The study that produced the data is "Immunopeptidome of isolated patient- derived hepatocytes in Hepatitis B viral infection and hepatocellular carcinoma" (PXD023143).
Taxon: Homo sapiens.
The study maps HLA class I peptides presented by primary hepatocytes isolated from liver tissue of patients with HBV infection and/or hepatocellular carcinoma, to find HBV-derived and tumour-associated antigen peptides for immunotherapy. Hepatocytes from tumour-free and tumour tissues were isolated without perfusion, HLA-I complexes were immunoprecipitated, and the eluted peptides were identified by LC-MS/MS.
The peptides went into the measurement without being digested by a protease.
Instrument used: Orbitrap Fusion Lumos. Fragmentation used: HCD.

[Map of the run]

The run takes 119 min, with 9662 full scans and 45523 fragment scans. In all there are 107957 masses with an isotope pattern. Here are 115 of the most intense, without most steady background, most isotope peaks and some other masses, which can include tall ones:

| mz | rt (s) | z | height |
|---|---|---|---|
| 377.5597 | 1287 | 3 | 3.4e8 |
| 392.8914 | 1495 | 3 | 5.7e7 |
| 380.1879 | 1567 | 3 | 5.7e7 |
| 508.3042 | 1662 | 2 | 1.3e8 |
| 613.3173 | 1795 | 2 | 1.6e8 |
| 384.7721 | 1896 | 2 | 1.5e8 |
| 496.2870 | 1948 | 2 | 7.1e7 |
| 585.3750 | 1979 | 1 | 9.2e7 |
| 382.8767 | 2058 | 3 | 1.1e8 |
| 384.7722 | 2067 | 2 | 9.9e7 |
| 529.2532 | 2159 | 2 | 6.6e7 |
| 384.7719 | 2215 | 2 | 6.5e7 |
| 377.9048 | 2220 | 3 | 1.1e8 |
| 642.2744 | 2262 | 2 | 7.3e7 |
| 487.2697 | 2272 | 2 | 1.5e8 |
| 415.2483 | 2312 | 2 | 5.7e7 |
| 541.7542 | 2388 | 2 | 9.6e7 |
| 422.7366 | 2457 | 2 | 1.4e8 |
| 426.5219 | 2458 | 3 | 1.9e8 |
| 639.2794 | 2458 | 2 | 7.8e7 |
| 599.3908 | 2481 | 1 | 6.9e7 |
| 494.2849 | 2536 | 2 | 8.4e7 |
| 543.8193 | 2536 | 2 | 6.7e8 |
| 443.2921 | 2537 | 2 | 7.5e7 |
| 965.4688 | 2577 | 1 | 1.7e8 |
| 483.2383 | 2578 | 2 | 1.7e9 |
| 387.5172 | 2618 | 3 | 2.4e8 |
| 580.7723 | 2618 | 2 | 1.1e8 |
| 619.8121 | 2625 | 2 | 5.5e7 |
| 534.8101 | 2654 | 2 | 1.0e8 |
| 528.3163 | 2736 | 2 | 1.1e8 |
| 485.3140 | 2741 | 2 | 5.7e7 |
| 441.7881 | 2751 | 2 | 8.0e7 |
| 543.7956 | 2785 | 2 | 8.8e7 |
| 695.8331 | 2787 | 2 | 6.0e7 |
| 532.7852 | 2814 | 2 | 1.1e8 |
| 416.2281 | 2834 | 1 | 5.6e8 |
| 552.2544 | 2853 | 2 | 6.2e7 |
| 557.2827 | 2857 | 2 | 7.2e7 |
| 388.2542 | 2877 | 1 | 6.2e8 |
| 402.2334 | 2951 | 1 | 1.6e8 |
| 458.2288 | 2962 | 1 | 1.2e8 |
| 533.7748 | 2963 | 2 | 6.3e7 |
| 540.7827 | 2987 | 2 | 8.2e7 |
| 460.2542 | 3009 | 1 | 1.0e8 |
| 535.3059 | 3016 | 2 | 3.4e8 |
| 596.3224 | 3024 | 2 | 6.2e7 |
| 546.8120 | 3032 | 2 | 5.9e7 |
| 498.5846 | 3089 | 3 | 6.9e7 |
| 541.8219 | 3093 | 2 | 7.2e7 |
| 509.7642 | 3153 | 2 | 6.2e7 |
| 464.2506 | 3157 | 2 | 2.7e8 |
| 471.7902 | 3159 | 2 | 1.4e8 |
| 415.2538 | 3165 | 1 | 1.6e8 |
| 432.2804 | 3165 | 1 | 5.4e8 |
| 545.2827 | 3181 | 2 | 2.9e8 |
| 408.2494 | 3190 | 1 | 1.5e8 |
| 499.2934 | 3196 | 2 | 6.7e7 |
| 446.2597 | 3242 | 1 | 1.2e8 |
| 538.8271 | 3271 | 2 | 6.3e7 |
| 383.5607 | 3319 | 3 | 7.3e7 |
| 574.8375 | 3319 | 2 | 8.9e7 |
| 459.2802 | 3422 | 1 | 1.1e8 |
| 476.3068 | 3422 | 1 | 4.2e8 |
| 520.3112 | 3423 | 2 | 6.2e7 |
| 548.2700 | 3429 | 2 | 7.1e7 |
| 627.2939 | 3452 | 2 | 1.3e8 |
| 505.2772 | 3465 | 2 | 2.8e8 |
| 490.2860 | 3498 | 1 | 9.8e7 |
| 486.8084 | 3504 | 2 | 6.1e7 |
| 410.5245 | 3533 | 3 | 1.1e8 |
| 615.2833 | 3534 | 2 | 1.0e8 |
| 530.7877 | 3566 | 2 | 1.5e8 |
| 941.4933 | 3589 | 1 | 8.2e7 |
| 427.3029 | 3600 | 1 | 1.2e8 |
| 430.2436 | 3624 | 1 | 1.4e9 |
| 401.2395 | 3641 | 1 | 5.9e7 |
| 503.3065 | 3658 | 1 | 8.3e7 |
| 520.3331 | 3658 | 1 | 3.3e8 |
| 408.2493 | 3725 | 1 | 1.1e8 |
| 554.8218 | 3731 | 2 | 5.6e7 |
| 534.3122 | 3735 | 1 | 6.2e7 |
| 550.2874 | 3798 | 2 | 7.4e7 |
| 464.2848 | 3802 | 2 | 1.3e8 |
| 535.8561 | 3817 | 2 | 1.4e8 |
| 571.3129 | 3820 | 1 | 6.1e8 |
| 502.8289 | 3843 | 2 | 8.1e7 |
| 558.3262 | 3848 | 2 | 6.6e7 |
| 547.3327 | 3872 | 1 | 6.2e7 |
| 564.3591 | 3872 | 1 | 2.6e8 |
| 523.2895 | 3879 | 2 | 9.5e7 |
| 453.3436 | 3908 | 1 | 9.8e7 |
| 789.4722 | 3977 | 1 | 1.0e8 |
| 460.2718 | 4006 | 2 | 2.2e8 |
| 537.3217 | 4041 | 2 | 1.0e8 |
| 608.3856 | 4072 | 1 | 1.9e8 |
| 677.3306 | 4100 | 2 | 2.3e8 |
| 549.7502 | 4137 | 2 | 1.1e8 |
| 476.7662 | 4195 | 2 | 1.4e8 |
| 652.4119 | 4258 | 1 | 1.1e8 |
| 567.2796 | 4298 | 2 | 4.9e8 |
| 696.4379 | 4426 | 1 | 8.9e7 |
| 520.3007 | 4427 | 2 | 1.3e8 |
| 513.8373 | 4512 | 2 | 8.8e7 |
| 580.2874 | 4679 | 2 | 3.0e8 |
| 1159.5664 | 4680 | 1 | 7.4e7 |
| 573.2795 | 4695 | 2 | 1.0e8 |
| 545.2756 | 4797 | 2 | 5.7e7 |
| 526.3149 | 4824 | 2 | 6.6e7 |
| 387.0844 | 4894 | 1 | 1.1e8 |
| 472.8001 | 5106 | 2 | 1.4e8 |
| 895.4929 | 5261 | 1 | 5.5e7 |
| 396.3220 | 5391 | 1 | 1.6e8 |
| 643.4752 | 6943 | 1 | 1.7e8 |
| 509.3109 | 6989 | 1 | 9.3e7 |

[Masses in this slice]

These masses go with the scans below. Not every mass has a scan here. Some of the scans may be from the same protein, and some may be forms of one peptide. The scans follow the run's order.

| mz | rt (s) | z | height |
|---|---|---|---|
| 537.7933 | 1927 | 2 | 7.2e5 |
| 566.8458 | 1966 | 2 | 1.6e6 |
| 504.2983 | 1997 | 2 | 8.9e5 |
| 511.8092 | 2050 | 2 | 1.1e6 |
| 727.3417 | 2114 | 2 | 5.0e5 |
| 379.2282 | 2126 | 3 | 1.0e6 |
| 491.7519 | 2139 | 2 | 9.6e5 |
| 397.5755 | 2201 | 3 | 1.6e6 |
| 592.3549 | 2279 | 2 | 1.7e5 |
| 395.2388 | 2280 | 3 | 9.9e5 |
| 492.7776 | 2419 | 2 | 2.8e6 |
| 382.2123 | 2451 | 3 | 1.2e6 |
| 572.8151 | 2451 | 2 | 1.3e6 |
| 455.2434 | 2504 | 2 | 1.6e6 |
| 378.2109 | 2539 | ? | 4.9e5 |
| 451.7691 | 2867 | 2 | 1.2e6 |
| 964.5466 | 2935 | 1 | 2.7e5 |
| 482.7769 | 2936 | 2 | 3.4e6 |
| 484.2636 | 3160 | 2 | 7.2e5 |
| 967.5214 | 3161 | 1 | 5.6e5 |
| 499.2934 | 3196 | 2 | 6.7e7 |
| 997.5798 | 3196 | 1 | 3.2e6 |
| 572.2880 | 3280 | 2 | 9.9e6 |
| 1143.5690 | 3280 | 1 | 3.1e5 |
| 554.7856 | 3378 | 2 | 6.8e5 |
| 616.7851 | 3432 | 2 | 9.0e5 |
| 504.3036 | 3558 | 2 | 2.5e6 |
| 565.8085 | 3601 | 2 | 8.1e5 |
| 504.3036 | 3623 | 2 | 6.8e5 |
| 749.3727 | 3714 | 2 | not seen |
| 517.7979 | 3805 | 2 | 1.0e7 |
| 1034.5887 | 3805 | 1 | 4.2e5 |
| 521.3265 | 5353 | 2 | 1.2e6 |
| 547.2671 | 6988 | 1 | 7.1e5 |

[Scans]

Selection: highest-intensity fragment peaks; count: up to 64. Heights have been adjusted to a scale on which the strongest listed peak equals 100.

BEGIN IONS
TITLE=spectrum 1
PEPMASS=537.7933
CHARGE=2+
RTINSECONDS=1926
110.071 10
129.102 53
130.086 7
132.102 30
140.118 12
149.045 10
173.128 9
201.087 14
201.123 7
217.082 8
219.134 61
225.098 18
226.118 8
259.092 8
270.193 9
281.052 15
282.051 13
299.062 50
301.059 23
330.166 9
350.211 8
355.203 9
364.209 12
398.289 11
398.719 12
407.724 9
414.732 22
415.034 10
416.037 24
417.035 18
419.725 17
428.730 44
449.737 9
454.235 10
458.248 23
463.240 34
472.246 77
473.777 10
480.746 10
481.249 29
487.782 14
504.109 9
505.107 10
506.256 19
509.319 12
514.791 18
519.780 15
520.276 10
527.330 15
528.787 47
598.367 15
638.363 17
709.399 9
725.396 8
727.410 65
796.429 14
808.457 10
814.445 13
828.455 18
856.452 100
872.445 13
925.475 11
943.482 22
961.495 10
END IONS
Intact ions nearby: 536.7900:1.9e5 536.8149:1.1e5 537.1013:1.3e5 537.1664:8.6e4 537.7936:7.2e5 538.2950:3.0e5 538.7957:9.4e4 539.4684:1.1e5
Peptide candidates:
#1 RLKEAEESL, 95%
Source protein: GRIP1-associated protein 1 (GRIPAP1, Q4V328)
What each peak is: 856.452 = b7, 472.246 = b8 2+, 727.410 = b6, 219.134 = y2, 528.787 = p-H2O 2+, 428.730 = b7 2+, 463.240 = b8-H2O 2+, 132.102 = y1, 943.482 = b8, 828.455 = a7, 419.725 = b7-H2O 2+, 527.330 = b4, 598.367 = b5, 201.087 = int(EA), 364.209 = b6 2+, 509.319 = b4-H2O, 925.475 = b8-H2O, 398.289 = b3, 355.203 = b6-H2O 2+, 270.193 = b2, 330.166 = y3-H2O, 709.399 = b6-H2O, 217.082 = int(ES), 259.092 = int(EE), 201.123 = y2-H2O

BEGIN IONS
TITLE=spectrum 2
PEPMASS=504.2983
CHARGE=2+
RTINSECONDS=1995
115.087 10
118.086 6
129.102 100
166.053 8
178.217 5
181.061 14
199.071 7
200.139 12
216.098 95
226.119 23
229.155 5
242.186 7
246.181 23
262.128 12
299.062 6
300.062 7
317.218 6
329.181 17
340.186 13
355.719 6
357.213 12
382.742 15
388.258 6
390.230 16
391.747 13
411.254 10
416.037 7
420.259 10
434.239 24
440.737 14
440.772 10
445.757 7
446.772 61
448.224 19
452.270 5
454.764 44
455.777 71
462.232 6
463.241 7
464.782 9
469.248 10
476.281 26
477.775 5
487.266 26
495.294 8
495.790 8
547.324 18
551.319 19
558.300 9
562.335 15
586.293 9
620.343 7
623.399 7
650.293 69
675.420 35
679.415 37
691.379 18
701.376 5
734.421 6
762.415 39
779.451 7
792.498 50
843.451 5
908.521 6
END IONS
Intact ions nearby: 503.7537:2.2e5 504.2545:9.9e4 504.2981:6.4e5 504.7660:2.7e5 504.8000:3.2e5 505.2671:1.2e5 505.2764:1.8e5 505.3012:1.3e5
Peptide candidates:
#1 SQIKYAAKV, 99%
Source protein: Antizyme inhibitor 1 (AZIN1, O14977)
What each peak is: 216.098 = b2, 792.498 = y7, 762.415 = b7, 679.415 = y6, 434.239 = int(KYAA), 246.181 = y2, 551.319 = y5, 691.379 = b6, 329.181 = b3, 495.790 = p-NH3 2+, 495.294 = p-H2O 2+, 445.757 = b8 2+, 620.343 = b5, 199.071 = b2-NH3, 734.421 = a7, 317.218 = y3, 388.258 = y4, 118.086 = y1, 452.270 = y8-NH3 2+, 229.155 = y2-NH3

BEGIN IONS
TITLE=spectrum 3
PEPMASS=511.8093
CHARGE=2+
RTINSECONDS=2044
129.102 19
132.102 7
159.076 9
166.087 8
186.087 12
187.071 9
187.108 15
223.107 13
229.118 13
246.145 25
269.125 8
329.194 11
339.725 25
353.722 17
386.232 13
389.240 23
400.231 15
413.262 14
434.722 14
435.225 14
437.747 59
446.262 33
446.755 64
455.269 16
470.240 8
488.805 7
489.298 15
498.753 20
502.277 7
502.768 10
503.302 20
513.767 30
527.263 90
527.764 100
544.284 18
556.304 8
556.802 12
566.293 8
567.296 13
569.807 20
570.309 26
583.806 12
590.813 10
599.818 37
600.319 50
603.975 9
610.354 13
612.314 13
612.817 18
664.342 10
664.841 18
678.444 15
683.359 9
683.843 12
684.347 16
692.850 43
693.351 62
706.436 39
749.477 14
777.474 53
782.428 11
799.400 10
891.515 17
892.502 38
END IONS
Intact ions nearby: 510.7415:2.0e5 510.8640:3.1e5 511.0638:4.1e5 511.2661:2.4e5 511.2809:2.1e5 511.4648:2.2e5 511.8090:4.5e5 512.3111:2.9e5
Peptide candidates:
#1 KRQPPVANL, 99%
Source protein: Protein transport protein Sec16B (SEC16B, Q96JE7)
What each peak is: 437.747 = b8-NH3 2+, 777.474 = b7, 706.436 = b6, 446.262 = b8 2+, 246.145 = y2, 389.240 = b7 2+, 353.722 = b6 2+, 891.515 = b8, 678.444 = a6, 749.477 = a7, 413.262 = b3, 610.354 = y6, 229.118 = y2-NH3, 132.102 = y1

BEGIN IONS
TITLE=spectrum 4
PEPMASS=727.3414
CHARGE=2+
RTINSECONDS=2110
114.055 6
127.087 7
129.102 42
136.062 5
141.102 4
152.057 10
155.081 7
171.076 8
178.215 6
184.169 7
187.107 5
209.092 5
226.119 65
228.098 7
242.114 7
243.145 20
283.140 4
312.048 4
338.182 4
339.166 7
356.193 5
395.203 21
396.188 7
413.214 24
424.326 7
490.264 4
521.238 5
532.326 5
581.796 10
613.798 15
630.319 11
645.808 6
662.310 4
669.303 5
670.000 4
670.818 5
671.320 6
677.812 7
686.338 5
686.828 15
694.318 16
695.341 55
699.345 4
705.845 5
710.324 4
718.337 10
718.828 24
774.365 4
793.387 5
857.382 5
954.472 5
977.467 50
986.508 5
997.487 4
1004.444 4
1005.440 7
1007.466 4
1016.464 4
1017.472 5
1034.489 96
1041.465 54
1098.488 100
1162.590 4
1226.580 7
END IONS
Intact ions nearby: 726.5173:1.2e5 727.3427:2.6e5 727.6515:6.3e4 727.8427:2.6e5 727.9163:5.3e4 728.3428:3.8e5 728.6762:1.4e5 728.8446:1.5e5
Peptide candidates:
#1 [Acetyl]-ANKGPSYGM[Oxidation]SREV, 99%
Source protein: Transgelin (TAGLN, Q01995)
What each peak is: 1098.488 = y10, 1034.489 = y10-CH4SO, 695.341 = p-CH4SO 2+, 1041.465 = y9, 977.467 = y9-CH4SO, 413.214 = b4, 718.828 = p-NH3 2+, 395.203 = b4-H2O, 694.318 = y6, 613.798 = y11 2+, 630.319 = y6-CH4SO, 581.796 = y11-CH4SO 2+, 718.337 = p-H2O 2+, 396.188 = b4-NH3, 1226.580 = y11, 242.114 = int(GPS), 339.166 = b3-NH3, 228.098 = b2, 671.320 = y12 2+ iso1, 114.055 = b1, 857.382 = y7, 793.387 = y7-CH4SO, 670.818 = y12 2+, 521.238 = y9 2+, 356.193 = b3, 338.182 = b3-H2O, 662.310 = y12-NH3 2+, 490.264 = y4, 1162.590 = y11-CH4SO

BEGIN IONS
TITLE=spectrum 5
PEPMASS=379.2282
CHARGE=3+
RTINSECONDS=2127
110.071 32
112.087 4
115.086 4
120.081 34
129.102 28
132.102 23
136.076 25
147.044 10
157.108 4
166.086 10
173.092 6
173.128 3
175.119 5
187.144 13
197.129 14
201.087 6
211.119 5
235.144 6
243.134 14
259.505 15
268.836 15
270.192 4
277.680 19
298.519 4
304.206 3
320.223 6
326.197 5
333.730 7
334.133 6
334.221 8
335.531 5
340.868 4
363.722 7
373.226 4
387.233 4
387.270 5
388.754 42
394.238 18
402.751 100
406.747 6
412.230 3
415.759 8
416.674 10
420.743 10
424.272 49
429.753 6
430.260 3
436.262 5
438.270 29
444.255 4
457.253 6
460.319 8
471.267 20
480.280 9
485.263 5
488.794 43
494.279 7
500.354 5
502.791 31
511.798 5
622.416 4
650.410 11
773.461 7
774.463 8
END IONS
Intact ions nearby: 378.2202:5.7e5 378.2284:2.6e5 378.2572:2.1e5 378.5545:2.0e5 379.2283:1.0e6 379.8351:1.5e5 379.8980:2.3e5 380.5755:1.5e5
Peptide candidates:
#1 RLQRIHAEI, 99%
Source protein: PC4 and SFRS1-interacting protein (PSIP1, O75475)
What each peak is: 402.751 = b6 2+, 110.071 = imm H, 502.791 = b8 2+, 438.270 = b7 2+, 132.102 = y1, 277.680 = b4 2+, 394.238 = b6-NH3 2+, 243.134 = y2-H2O, 650.410 = b5-NH3, 334.221 = b5 2+, 494.279 = b8-NH3 2+, 429.753 = b7-NH3 2+, 112.087 = imm R-NH3, 373.226 = p-H2O 3+, 270.192 = b2

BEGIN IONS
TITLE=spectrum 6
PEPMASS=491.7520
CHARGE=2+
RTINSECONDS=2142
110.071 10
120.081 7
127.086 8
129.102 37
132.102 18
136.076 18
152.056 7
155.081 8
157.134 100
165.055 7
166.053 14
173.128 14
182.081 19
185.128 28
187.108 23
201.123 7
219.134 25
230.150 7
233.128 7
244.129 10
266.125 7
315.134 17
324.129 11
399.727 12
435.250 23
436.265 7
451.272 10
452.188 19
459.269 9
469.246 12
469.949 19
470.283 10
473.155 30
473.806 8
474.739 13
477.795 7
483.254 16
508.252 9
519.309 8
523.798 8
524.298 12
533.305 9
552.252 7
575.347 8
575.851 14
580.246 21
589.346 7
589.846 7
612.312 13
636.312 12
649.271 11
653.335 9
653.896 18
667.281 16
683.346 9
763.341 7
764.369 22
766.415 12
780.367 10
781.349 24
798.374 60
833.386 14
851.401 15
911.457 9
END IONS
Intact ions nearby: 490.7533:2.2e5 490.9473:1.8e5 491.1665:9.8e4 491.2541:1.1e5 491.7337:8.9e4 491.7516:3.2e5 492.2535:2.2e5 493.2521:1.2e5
Peptide candidates:
#1 ALDAHQQSI, 99%
Source protein: V-type proton ATPase subunit F (ATP6V1F, Q16864)
What each peak is: 157.134 = a2, 798.374 = y7, 185.128 = b2, 219.134 = y2, 781.349 = y7-NH3, 764.369 = b7, 452.188 = int(DAHQ), 132.102 = y1, 851.401 = b8, 833.386 = b8-H2O, 612.312 = y5, 636.312 = b6, 324.129 = int(DAH), 780.367 = y7-H2O, 110.071 = imm H, 508.252 = b5, 683.346 = y6, 911.457 = y8, 201.123 = y2-H2O

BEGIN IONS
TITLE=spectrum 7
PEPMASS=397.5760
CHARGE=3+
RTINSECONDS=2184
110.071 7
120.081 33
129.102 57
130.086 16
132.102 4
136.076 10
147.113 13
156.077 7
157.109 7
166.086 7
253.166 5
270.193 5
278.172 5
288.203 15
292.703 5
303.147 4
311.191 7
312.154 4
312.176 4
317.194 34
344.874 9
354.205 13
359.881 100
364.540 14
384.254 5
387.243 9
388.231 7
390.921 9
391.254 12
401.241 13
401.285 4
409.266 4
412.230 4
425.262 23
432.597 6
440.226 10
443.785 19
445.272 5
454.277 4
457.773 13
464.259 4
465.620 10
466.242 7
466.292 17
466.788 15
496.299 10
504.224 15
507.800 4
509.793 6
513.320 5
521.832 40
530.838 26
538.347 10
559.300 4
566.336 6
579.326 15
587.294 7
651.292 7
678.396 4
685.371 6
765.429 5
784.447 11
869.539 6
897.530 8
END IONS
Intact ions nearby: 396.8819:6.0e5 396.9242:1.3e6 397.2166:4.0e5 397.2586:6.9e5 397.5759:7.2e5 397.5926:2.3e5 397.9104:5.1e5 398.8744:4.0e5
Peptide candidates:
#1 RRLSVYRQI, 90%
Source protein: Protein PML (PML, P29590)
What each peak is: 579.326 = y4, 457.773 = b7-NH3 2+, 496.299 = b4-NH3, 136.076 = imm Y, 388.231 = b6 2+, 157.109 = b2 2+, 513.320 = b4, 765.429 = y6, 409.266 = b3-NH3, 132.102 = y1, 678.396 = y5

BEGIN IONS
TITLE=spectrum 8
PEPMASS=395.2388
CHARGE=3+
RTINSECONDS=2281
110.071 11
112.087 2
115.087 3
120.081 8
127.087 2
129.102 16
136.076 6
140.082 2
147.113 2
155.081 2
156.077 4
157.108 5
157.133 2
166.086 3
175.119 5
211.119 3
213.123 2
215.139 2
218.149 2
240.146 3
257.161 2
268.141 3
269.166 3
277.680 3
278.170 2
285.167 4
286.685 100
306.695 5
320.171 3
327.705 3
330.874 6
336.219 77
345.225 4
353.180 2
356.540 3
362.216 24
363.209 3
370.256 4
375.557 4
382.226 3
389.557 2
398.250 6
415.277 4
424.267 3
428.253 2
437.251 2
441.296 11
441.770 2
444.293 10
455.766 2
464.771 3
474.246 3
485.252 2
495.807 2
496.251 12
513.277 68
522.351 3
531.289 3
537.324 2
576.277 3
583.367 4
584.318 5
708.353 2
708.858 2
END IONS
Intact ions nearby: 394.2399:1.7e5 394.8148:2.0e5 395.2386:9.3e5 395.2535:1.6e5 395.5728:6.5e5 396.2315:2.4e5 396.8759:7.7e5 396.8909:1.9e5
Peptide candidates:
#1 RQLDARGLRV, 99%
Source protein: 17-beta-hydroxysteroid dehydrogenase type 6 (HSD17B6, O14756) (or a close relative)
What each peak is: 336.219 = y6 2+, 513.277 = b4, 496.251 = b4-NH3, 444.293 = y4, 398.250 = b3, 584.318 = b5, 285.167 = b2, 370.256 = a3, 583.367 = y5-NH3, 268.141 = b2-NH3, 327.705 = y6-NH3 2+, 112.087 = imm R-NH3, 455.766 = b8 2+, 257.161 = y2-NH3

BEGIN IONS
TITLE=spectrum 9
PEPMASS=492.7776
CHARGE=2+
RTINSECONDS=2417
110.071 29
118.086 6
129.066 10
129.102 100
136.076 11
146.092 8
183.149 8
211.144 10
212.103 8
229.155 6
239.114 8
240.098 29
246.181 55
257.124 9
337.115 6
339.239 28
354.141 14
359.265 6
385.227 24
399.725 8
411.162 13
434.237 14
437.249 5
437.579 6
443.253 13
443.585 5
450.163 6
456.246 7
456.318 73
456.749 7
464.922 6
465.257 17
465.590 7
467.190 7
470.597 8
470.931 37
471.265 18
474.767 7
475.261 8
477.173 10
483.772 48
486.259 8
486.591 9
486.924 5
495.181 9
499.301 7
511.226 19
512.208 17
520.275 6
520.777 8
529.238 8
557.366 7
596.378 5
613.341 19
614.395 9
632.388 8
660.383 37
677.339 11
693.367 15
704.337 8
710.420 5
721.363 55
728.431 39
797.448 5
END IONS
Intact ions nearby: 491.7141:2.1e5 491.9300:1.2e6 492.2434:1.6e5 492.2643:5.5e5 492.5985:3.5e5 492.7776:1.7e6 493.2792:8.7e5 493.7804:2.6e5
Peptide candidates:
#1 QQNGTPLKV, 99%
Source protein: Protein PRRC2B (PRRC2B, Q5JSZ5)
What each peak is: 456.318 = y4, 246.181 = y2, 721.363 = b7-H2O, 483.772 = p-H2O 2+, 728.431 = y7, 240.098 = b2-NH3, 339.239 = int(PLK), 511.226 = b5-H2O, 512.208 = b5-NH3, 354.141 = b3-NH3, 434.237 = b8 2+, 411.162 = b4-NH3, 211.144 = int(PL), 257.124 = b2, 183.149 = int(PL-CO), 239.114 = b2-H2O, 529.238 = b5, 557.366 = y5, 359.265 = y3, 229.155 = y2-NH3, 118.086 = y1, 710.420 = y7-H2O, 596.378 = y6-H2O

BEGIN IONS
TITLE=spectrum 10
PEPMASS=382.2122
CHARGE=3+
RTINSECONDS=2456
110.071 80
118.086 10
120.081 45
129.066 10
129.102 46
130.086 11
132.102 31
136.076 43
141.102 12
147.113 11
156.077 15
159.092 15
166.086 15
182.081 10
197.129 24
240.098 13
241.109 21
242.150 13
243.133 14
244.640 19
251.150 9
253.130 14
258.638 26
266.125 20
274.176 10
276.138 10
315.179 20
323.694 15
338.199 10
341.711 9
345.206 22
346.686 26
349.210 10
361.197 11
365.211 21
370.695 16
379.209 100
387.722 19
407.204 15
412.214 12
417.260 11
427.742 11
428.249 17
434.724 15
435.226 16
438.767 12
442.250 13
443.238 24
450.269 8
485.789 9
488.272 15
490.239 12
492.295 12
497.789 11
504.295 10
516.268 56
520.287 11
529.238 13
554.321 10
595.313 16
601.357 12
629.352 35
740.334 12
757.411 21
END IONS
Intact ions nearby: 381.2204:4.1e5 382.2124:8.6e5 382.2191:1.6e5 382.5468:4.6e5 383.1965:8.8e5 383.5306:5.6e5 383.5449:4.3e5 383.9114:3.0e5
Peptide candidates:
#1 HQLHLQQQL, 99%
Source protein: Immediate early response gene 5-like protein (IER5L, Q5T953)
What each peak is: 379.209 = b3, 110.071 = imm H, 516.268 = b4, 629.352 = b5, 132.102 = y1, 258.638 = b4 2+, 443.238 = b7 2+, 757.411 = b6, 315.179 = b5 2+, 266.125 = b2, 370.695 = b6-NH3 2+, 435.226 = b7-NH3 2+ iso1, 434.724 = b7-NH3 2+, 488.272 = a4, 243.133 = y2-NH3, 242.150 = y2-H2O, 601.357 = a5, 492.295 = int(QLHL), 361.197 = b3-H2O

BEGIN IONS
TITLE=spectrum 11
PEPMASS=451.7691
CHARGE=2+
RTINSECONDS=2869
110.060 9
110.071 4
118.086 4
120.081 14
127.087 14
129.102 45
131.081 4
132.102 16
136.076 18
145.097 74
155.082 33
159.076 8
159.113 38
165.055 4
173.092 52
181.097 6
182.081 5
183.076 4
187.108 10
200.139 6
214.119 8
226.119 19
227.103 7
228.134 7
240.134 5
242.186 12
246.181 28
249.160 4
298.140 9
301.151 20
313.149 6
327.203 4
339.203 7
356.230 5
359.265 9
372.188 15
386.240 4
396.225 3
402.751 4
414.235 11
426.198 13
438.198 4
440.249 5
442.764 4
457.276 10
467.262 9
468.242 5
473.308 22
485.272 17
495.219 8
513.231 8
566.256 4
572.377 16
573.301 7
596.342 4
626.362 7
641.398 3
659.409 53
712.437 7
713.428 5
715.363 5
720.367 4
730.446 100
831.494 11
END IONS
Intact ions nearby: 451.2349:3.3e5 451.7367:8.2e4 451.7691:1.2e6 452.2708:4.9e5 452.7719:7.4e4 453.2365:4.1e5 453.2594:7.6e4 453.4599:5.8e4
Peptide candidates:
#1 ATASVNLKV, 99%
Source protein: PC4 and SFRS1-interacting protein (PSIP1, O75475)
What each peak is: 730.446 = y7, 145.097 = a2, 659.409 = y6, 173.092 = b2, 159.113 = int(SV-CO), 155.082 = b2-H2O, 246.181 = y2, 473.308 = y4, 301.151 = int(SVN), 226.119 = b3-H2O, 572.377 = y5, 372.188 = int(ASVN), 242.186 = int(LK), 831.494 = y8, 414.235 = int(SVNL), 187.108 = int(SV), 359.265 = y3, 159.076 = int(AS), 214.119 = int(VN), 228.134 = int(NL), 712.437 = y7-H2O, 200.139 = int(NL-CO), 313.149 = b4-H2O, 356.230 = int(NLK), 442.764 = p-H2O 2+, 131.081 = int(AS-CO), 327.203 = int(VNL), 118.086 = y1, 641.398 = y6-H2O

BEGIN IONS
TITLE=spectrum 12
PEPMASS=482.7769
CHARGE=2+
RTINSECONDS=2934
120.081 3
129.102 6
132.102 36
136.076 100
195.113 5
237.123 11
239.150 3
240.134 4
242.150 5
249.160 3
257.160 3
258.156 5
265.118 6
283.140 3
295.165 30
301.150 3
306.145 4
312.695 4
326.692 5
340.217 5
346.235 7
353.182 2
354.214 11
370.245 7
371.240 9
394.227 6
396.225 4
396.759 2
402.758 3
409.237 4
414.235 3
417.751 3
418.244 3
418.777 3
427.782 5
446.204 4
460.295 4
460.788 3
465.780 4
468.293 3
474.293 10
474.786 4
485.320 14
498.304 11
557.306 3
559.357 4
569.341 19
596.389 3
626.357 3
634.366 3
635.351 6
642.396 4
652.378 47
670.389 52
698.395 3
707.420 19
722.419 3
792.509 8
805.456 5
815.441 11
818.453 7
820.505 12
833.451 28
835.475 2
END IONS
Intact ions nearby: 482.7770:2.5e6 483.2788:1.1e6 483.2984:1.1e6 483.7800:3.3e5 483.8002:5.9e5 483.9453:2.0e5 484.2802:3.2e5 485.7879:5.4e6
Peptide candidates:
#1 KQIGAATYI, 99%
Source protein: Rho-related GTP-binding protein RhoE (RND3, P61587)
What each peak is: 136.076 = imm Y, 670.389 = b7, 652.378 = b7-H2O, 132.102 = y1, 295.165 = y2, 833.451 = b8, 569.341 = b6, 498.304 = b5, 237.123 = int(TY-CO), 815.441 = b8-H2O, 370.245 = b3, 265.118 = int(TY), 242.150 = int(QI), 326.692 = b7-H2O 2+, 805.456 = a8, 642.396 = a7, 240.134 = b2-NH3, 301.150 = int(GAAT), 239.150 = b2-H2O, 257.160 = b2

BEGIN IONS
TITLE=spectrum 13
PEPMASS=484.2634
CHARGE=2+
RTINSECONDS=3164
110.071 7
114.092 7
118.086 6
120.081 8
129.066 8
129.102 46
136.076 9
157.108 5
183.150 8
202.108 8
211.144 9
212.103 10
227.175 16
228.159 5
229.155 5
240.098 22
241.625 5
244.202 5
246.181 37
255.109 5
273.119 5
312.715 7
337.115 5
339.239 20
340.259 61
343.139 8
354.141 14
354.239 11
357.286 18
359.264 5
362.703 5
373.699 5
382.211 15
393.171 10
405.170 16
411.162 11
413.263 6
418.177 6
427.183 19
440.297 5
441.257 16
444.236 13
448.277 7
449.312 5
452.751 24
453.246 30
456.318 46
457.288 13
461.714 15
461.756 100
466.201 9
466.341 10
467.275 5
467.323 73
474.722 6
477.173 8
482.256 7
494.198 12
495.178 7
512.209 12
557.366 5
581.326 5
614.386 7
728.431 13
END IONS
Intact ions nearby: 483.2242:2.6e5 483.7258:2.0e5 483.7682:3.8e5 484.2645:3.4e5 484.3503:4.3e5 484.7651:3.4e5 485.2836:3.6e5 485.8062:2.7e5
Compared with scan 9, the neutral mass is about 17.03 Da lighter. Shared peaks include that scan's y1, y2, y3, y4, y5 and y7. Moved by the same mass: that scan's b2 to 240.098, b5 to 512.209.
Peptide candidates:
#1 [Gln->pyro-Glu]-QQNGTPLKV, 99%
Source protein: Protein PRRC2B (PRRC2B, Q5JSZ5)
What each peak is: 456.318 = y4, 246.181 = y2, 240.098 = b2, 339.239 = int(PLK), 354.141 = b3, 728.431 = y7, 494.198 = b5-H2O, 512.209 = b5, 411.162 = b4, 212.103 = a2, 495.178 = b5-NH3, 614.386 = y6, 118.086 = y1, 359.264 = y3, 273.119 = int(NGT), 337.115 = b3-NH3, 255.109 = int(NGT-H2O), 557.366 = y5, 229.155 = y2-NH3

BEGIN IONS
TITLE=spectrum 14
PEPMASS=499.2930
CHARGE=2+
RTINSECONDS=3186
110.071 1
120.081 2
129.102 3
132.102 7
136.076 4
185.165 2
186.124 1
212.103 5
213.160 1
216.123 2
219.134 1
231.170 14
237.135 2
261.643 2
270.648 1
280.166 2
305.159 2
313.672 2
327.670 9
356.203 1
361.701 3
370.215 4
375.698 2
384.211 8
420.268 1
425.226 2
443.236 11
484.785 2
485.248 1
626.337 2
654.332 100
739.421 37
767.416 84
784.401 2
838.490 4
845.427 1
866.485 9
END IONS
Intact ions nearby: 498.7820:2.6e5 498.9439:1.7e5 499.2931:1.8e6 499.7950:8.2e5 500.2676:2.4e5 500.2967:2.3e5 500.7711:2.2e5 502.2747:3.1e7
Peptide candidates:
#1 RQASPNIVI, 99%
Source protein: Ras-related protein Rab-5C (RAB5C, P51148) (or a close relative)
What each peak is: 654.332 = b6, 767.416 = b7, 739.421 = a7, 231.170 = y2, 443.236 = b4, 866.485 = b8, 327.670 = b6 2+, 384.211 = b7 2+, 132.102 = y1, 212.103 = int(PN), 838.490 = a8, 425.226 = b4-H2O, 626.337 = a6, 261.643 = b5-H2O 2+, 375.698 = b7-NH3 2+, 356.203 = b3, 213.160 = y2-H2O, 270.648 = b5 2+

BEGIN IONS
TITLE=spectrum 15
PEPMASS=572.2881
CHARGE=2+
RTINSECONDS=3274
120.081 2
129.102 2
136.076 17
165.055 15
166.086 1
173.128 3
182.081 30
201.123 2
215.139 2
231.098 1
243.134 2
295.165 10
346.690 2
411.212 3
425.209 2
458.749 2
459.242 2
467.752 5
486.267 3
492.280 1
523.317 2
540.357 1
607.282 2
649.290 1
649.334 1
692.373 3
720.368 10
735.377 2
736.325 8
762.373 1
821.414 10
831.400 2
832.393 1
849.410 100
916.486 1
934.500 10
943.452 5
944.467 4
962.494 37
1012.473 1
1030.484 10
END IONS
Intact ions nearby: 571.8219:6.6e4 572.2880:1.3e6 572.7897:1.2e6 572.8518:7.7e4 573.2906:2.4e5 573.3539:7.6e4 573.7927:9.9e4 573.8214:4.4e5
Peptide candidates:
#1 LSERYAELY, 99%
Source protein: Immediate early response gene 5-like protein (IER5L, Q5T953)
What each peak is: 849.410 = b7, 962.494 = b8, 182.081 = y1, 136.076 = imm Y, 934.500 = a8, 720.368 = b6, 1030.484 = y8, 821.414 = a7, 295.165 = y2, 943.452 = y7, 486.267 = b4, 692.373 = a6, 173.128 = a2, 425.209 = b7 2+, 201.123 = b2, 831.400 = b7-H2O, 243.134 = int(EL), 215.139 = int(EL-CO), 649.334 = b5, 1012.473 = y8-H2O

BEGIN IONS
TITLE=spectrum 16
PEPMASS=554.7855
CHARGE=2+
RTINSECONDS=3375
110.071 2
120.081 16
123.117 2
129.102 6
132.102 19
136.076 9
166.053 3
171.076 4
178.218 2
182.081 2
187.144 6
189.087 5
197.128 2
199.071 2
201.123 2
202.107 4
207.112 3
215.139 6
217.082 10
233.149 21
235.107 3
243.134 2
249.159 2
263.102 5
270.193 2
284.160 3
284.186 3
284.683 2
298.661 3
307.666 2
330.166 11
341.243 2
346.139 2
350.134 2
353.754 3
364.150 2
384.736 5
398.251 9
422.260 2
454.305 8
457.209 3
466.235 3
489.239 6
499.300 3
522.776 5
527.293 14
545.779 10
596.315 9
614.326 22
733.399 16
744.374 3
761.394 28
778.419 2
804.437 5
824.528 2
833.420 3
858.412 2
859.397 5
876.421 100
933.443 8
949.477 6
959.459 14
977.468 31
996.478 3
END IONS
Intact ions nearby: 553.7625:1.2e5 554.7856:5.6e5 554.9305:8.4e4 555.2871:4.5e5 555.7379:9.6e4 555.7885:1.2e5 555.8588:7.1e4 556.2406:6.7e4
Peptide candidates:
#1 RLQESFDTI, 99%
Source protein: UPF0500 protein C1orf216 (C1orf216, Q8TAB5)
What each peak is: 876.421 = b7, 977.468 = b8, 761.394 = b6, 614.326 = b5, 233.149 = y2, 132.102 = y1, 733.399 = a6, 120.081 = imm F, 527.293 = b4, 959.459 = b8-H2O, 330.166 = y3-H2O, 217.082 = int(ES), 545.779 = p-H2O 2+, 596.315 = b5-H2O, 398.251 = b3, 215.139 = y2-H2O, 949.477 = a8, 489.239 = b8 2+, 263.102 = int(FD), 189.087 = int(ES-CO), 859.397 = b7-NH3, 298.661 = b5-H2O 2+, 499.300 = a4, 207.112 = int(SF-CO), 235.107 = int(SF), 744.374 = b6-NH3, 270.193 = b2, 858.412 = b7-H2O, 350.134 = int(SFD), 307.666 = b5 2+, 199.071 = int(ES-H2O), 346.139 = int(ESF-H2O), 364.150 = int(ESF)

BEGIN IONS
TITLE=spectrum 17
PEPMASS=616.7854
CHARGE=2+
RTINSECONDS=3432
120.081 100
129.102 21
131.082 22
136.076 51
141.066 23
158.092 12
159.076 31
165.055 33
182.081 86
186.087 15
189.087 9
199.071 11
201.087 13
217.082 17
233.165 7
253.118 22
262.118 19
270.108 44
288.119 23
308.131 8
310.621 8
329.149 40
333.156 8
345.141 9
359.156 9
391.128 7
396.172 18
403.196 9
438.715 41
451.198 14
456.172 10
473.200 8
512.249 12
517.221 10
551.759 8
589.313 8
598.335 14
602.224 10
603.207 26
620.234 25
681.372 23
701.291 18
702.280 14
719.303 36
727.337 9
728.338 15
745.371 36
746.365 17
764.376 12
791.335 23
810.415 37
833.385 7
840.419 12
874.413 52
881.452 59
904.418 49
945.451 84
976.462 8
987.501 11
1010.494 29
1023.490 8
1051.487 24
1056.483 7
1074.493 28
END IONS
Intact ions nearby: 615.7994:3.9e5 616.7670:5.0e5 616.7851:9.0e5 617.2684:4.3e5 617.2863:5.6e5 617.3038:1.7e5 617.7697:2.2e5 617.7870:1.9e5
Peptide candidates:
#1 ASEAEM[Oxidation]RLFY, 99%
Source protein: Probable ATP-dependent RNA helicase DHX37 (DHX37, Q8IY37)
What each peak is: 120.081 = imm F, 182.081 = y1, 945.451 = y7, 881.452 = y7-CH4SO, 874.413 = y6, 136.076 = imm Y, 904.418 = b8, 270.108 = b3-H2O, 329.149 = y2, 810.415 = y6-CH4SO, 745.371 = y5, 159.076 = b2, 1010.494 = y8-CH4SO, 1074.493 = y8, 1051.487 = b9, 681.372 = y5-CH4SO, 141.066 = b2-H2O, 288.119 = b3, 791.335 = b7, 131.082 = a2, 396.172 = b7 2+, 217.082 = int(SE), 728.338 = y5-NH3, 598.335 = y4, 201.087 = int(EA), 840.419 = b8-CH4SO, 199.071 = int(SE-H2O), 189.087 = int(SE-CO), 727.337 = b7-CH4SO, 359.156 = b4, 1023.490 = a9, 1056.483 = y8-H2O
Further peaks fit a co-eluting peptide: QTDQM[Oxidation]VFNAY (2+), giving 253.118 = y2, 345.141 = b3, 473.200 = b4, 620.234 = b5, 719.303 = b6

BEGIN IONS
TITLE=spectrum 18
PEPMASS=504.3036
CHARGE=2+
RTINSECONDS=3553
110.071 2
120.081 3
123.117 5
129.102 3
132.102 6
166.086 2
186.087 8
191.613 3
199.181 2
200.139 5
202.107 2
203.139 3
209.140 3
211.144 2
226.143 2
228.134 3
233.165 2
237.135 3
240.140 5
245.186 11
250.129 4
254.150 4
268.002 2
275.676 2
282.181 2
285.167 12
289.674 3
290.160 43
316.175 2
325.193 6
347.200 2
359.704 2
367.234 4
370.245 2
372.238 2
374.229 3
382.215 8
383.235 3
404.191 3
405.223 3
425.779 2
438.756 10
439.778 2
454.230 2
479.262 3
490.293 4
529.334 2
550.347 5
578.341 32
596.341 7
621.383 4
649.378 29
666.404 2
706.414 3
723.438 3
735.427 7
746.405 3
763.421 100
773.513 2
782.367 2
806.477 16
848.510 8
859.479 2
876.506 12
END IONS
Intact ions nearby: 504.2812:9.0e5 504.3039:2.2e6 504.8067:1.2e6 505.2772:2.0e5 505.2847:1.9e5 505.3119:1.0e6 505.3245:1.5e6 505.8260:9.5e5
Peptide candidates:
#1 RQPPVANLI, 99%
Source protein: Protein transport protein Sec16B (SEC16B, Q96JE7)
What each peak is: 763.421 = b7, 578.341 = b5, 649.378 = b6, 876.506 = b8, 285.167 = b2, 245.186 = y2, 438.756 = b8 2+, 382.215 = b3, 186.087 = int(AN), 848.510 = a8, 735.427 = a7, 132.102 = y1, 325.193 = b6 2+, 240.140 = b4 2+, 550.347 = a5, 200.139 = int(NL-CO), 621.383 = a6, 723.438 = y7, 479.262 = int(PPVAN), 228.134 = int(NL), 289.674 = b5 2+, 706.414 = y7-NH3, 859.479 = b8-NH3, 529.334 = y5

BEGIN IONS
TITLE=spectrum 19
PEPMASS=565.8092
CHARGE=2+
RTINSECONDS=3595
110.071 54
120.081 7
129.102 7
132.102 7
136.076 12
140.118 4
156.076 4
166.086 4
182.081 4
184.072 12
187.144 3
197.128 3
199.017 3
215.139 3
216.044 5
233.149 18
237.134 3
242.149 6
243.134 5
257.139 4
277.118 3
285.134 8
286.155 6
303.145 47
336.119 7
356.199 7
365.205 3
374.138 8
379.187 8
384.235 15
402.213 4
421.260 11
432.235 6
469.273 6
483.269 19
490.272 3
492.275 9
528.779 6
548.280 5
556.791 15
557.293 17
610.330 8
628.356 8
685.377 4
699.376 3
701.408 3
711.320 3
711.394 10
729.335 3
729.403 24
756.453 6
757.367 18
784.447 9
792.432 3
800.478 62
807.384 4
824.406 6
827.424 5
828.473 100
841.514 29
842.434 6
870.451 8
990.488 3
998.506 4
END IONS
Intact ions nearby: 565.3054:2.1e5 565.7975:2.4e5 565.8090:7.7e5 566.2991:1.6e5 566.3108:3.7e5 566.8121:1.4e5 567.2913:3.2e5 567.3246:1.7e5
Peptide candidates:
#1 RQFPVTVHF, 99%
Source protein: Probable ATP-dependent RNA helicase DHX37 (DHX37, Q8IY37)
What each peak is: 828.473 = b7, 800.478 = a7, 110.071 = imm H, 303.145 = y2, 729.403 = b6, 483.269 = b8 2+, 557.293 = p-NH3 2+, 711.394 = b6-H2O, 285.134 = y2-H2O, 628.356 = b5, 120.081 = imm F, 356.199 = b6-H2O 2+, 432.235 = b3, 402.213 = y3, 166.086 = y1, 701.408 = a6, 237.134 = int(VH), 365.205 = b6 2+, 699.376 = y6, 197.128 = int(PV)
Further peaks fit a co-eluting peptide: RLNPEM[Oxidation]LQI (2+), giving 132.102 = y1, 384.235 = b3, 610.330 = b5, 757.367 = b6, 870.451 = b7, 998.506 = b8

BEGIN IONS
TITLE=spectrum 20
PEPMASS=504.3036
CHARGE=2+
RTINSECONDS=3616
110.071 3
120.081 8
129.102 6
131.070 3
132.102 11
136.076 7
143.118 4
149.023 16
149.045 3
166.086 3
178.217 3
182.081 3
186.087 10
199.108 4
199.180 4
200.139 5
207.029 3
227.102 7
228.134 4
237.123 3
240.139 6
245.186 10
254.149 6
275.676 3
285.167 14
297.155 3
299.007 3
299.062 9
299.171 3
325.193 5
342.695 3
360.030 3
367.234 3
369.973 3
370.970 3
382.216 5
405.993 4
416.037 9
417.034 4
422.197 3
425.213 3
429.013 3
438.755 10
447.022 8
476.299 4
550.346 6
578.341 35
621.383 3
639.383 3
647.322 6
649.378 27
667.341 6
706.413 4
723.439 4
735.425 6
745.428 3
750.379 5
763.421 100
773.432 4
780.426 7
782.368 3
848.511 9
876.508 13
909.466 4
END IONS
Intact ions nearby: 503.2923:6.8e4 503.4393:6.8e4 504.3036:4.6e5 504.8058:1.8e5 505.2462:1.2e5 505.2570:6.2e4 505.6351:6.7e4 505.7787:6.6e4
The same precursor as scan 18. Recurring here: scan 18's b6, b6 2+, b7, b8, b8 2+, y1, y2 and y7.
Peptide candidates:
#1 RQPPVANLI, 99%
Source protein: Protein transport protein Sec16B (SEC16B, Q96JE7)
What each peak is: 763.421 = b7, 578.341 = b5, 649.378 = b6, 285.167 = b2, 876.508 = b8, 132.102 = y1, 245.186 = y2, 438.755 = b8 2+, 186.087 = int(AN), 848.511 = a8, 735.425 = a7, 550.346 = a5, 240.139 = b4 2+, 325.193 = b6 2+, 382.216 = b3, 200.139 = int(NL-CO), 723.439 = y7, 228.134 = int(NL), 706.413 = y7-NH3, 299.171 = int(ANL), 621.383 = a6

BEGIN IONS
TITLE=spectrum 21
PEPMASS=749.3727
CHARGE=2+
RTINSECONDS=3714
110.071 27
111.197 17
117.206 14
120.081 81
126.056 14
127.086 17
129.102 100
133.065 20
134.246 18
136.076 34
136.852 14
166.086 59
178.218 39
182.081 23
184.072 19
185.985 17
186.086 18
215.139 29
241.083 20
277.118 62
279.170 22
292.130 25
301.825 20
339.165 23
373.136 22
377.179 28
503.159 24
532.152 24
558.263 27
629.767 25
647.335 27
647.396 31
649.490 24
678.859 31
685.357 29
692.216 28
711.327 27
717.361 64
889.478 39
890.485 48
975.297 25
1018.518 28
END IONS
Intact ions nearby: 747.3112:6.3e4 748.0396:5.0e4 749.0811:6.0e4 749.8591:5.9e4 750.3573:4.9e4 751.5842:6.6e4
Peptide candidates: none found

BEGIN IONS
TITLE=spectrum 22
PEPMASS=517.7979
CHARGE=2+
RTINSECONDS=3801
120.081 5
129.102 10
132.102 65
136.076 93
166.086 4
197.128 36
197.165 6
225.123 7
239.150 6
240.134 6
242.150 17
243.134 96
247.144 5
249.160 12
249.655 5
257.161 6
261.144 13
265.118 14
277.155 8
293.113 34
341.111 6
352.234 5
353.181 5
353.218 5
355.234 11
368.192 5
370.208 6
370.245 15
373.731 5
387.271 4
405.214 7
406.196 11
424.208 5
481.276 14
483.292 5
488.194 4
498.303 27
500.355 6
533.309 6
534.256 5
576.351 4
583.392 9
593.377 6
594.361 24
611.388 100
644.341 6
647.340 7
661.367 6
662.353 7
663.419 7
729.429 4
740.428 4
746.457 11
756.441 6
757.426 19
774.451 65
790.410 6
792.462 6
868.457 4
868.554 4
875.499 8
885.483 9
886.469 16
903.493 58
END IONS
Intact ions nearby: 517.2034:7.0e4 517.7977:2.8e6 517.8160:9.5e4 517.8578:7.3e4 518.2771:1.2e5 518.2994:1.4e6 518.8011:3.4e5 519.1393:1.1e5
Peptide candidates:
#1 KQLQLYEI, 99%
Source protein: Tyrosine-protein phosphatase non-receptor type 12 (PTPN12, Q05209)
What each peak is: 611.388 = b5, 243.134 = y2-H2O, 136.076 = imm Y, 132.102 = y1, 774.451 = b6, 903.493 = b7, 293.113 = int(YE), 498.303 = b4, 594.361 = b5-NH3, 757.426 = b6-NH3, 242.150 = int(QL), 886.469 = b7-NH3, 370.245 = b3, 481.276 = b4-NH3, 265.118 = int(YE-CO), 261.144 = y2, 249.160 = int(LY-CO), 746.457 = a6, 406.196 = y3-H2O, 355.234 = int(LQL), 885.483 = b7-H2O, 583.392 = a5, 277.155 = int(LY), 875.499 = a7, 405.214 = int(QLY), 647.340 = y5-H2O, 257.161 = b2, 240.134 = b2-NH3, 756.441 = b6-H2O, 593.377 = b5-H2O, 370.208 = int(QLQ), 239.150 = b2-H2O, 483.292 = int(QLQL), 249.655 = b4 2+, 353.218 = b3-NH3, 424.208 = y3, 352.234 = b3-H2O, 534.256 = int(QLYE)

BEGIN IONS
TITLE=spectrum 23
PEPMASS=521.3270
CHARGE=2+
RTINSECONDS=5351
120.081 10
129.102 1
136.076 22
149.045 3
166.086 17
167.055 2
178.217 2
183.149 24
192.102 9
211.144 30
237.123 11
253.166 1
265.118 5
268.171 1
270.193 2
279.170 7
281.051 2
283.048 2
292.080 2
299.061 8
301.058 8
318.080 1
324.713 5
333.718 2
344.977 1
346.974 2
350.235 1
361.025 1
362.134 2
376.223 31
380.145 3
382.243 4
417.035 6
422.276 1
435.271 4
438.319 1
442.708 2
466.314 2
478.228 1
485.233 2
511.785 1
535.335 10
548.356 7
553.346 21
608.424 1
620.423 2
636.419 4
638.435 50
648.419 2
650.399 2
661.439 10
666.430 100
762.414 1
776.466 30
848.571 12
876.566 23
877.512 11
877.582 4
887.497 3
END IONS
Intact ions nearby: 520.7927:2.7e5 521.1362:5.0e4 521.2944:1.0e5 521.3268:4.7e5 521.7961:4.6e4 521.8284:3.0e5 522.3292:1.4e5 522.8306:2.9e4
Peptide candidates:
#1 RLPVSIPLF, 99%
Source protein: Proline-rich protein 7 (PRR7, Q8TB68)
What each peak is: 666.430 = b6, 638.435 = a6, 376.223 = y3, 211.144 = int(LP), 183.149 = int(LP-CO), 876.566 = b8, 553.346 = b5, 166.086 = y1, 848.571 = a8, 120.081 = imm F, 535.335 = b5-H2O, 279.170 = y2, 324.713 = b6-H2O 2+, 382.243 = b7 2+, 270.193 = b2, 648.419 = b6-H2O, 333.718 = b6 2+, 466.314 = b4, 268.171 = b5-H2O 2+, 438.319 = a4, 253.166 = b2-NH3

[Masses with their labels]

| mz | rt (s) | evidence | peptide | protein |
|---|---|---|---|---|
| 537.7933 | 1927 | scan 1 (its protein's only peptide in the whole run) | RLKEAEESL | GRIPAP1 (rests on one peptide) |
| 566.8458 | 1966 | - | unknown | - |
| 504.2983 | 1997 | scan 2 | SQIKYAAKV | AZIN1 |
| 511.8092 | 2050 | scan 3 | KRQPPVANL | SEC16B |
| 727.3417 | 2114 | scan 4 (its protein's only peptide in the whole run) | [Acetyl]-ANKGPSYGM[Oxidation]SREV | TAGLN (rests on one peptide) |
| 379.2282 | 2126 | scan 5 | RLQRIHAEI | PSIP1 |
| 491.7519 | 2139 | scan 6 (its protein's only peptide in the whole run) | ALDAHQQSI | ATP6V1F (rests on one peptide) |
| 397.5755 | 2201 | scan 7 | RRLSVYRQI | PML |
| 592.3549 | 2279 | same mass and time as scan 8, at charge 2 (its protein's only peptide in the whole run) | RQLDARGLRV | HSD17B6 (or a close relative) (rests on one peptide) |
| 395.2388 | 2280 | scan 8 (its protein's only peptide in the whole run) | RQLDARGLRV | HSD17B6 (or a close relative) (rests on one peptide) |
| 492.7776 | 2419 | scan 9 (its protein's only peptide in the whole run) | QQNGTPLKV | PRRC2B (rests on one peptide) |
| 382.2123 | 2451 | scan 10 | HQLHLQQQL | IER5L |
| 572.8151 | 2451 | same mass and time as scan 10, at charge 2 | HQLHLQQQL | IER5L |
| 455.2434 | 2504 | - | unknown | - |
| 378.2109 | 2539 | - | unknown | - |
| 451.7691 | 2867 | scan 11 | ATASVNLKV | PSIP1 |
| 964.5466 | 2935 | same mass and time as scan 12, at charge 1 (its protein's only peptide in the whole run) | KQIGAATYI | RND3 (rests on one peptide) |
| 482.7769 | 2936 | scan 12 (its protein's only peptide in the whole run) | KQIGAATYI | RND3 (rests on one peptide) |
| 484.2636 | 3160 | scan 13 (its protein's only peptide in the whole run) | [Gln->pyro-Glu]-QQNGTPLKV | PRRC2B (rests on one peptide) |
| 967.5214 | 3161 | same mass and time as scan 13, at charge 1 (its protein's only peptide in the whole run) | [Gln->pyro-Glu]-QQNGTPLKV | PRRC2B (rests on one peptide) |
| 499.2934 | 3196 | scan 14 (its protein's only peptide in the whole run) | RQASPNIVI | RAB5C (or a close relative) (rests on one peptide) |
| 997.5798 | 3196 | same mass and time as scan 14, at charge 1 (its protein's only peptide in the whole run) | RQASPNIVI | RAB5C (or a close relative) (rests on one peptide) |
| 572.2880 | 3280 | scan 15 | LSERYAELY | IER5L |
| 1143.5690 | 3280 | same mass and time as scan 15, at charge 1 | LSERYAELY | IER5L |
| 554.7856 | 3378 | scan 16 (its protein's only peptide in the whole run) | RLQESFDTI | C1orf216 (rests on one peptide) |
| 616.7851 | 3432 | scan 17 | ASEAEM[Oxidation]RLFY | DHX37 |
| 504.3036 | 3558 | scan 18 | RQPPVANLI | SEC16B |
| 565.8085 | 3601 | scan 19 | RQFPVTVHF | DHX37 |
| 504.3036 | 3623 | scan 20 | RQPPVANLI | SEC16B |
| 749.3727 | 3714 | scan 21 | unknown | - |
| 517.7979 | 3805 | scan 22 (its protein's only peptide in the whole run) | KQLQLYEI | PTPN12 (rests on one peptide) |
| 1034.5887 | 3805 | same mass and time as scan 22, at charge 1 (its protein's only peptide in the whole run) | KQLQLYEI | PTPN12 (rests on one peptide) |
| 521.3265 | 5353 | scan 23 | RLPVSIPLF | PRR7 |
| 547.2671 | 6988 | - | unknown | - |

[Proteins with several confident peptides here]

- Scans 3, 18 and 20: 2 peptides of Protein transport protein Sec16B (SEC16B, Q96JE7). These scans cover residues 400-409 of its 1060 residues.
- Scans 5 and 11: 2 peptides of PC4 and SFRS1-interacting protein (PSIP1, O75475). These scans cover residues 168-176 and 351-359 of its 530 residues.
- Scans 10 and 15: 2 peptides of Immediate early response gene 5-like protein (IER5L, Q5T953). These scans cover residues 48-56 and 118-126 of its 404 residues.
- Scans 17 and 19: 2 peptides of Probable ATP-dependent RNA helicase DHX37 (DHX37, Q8IY37). These scans cover residues 105-114 and 435-443 of its 1157 residues.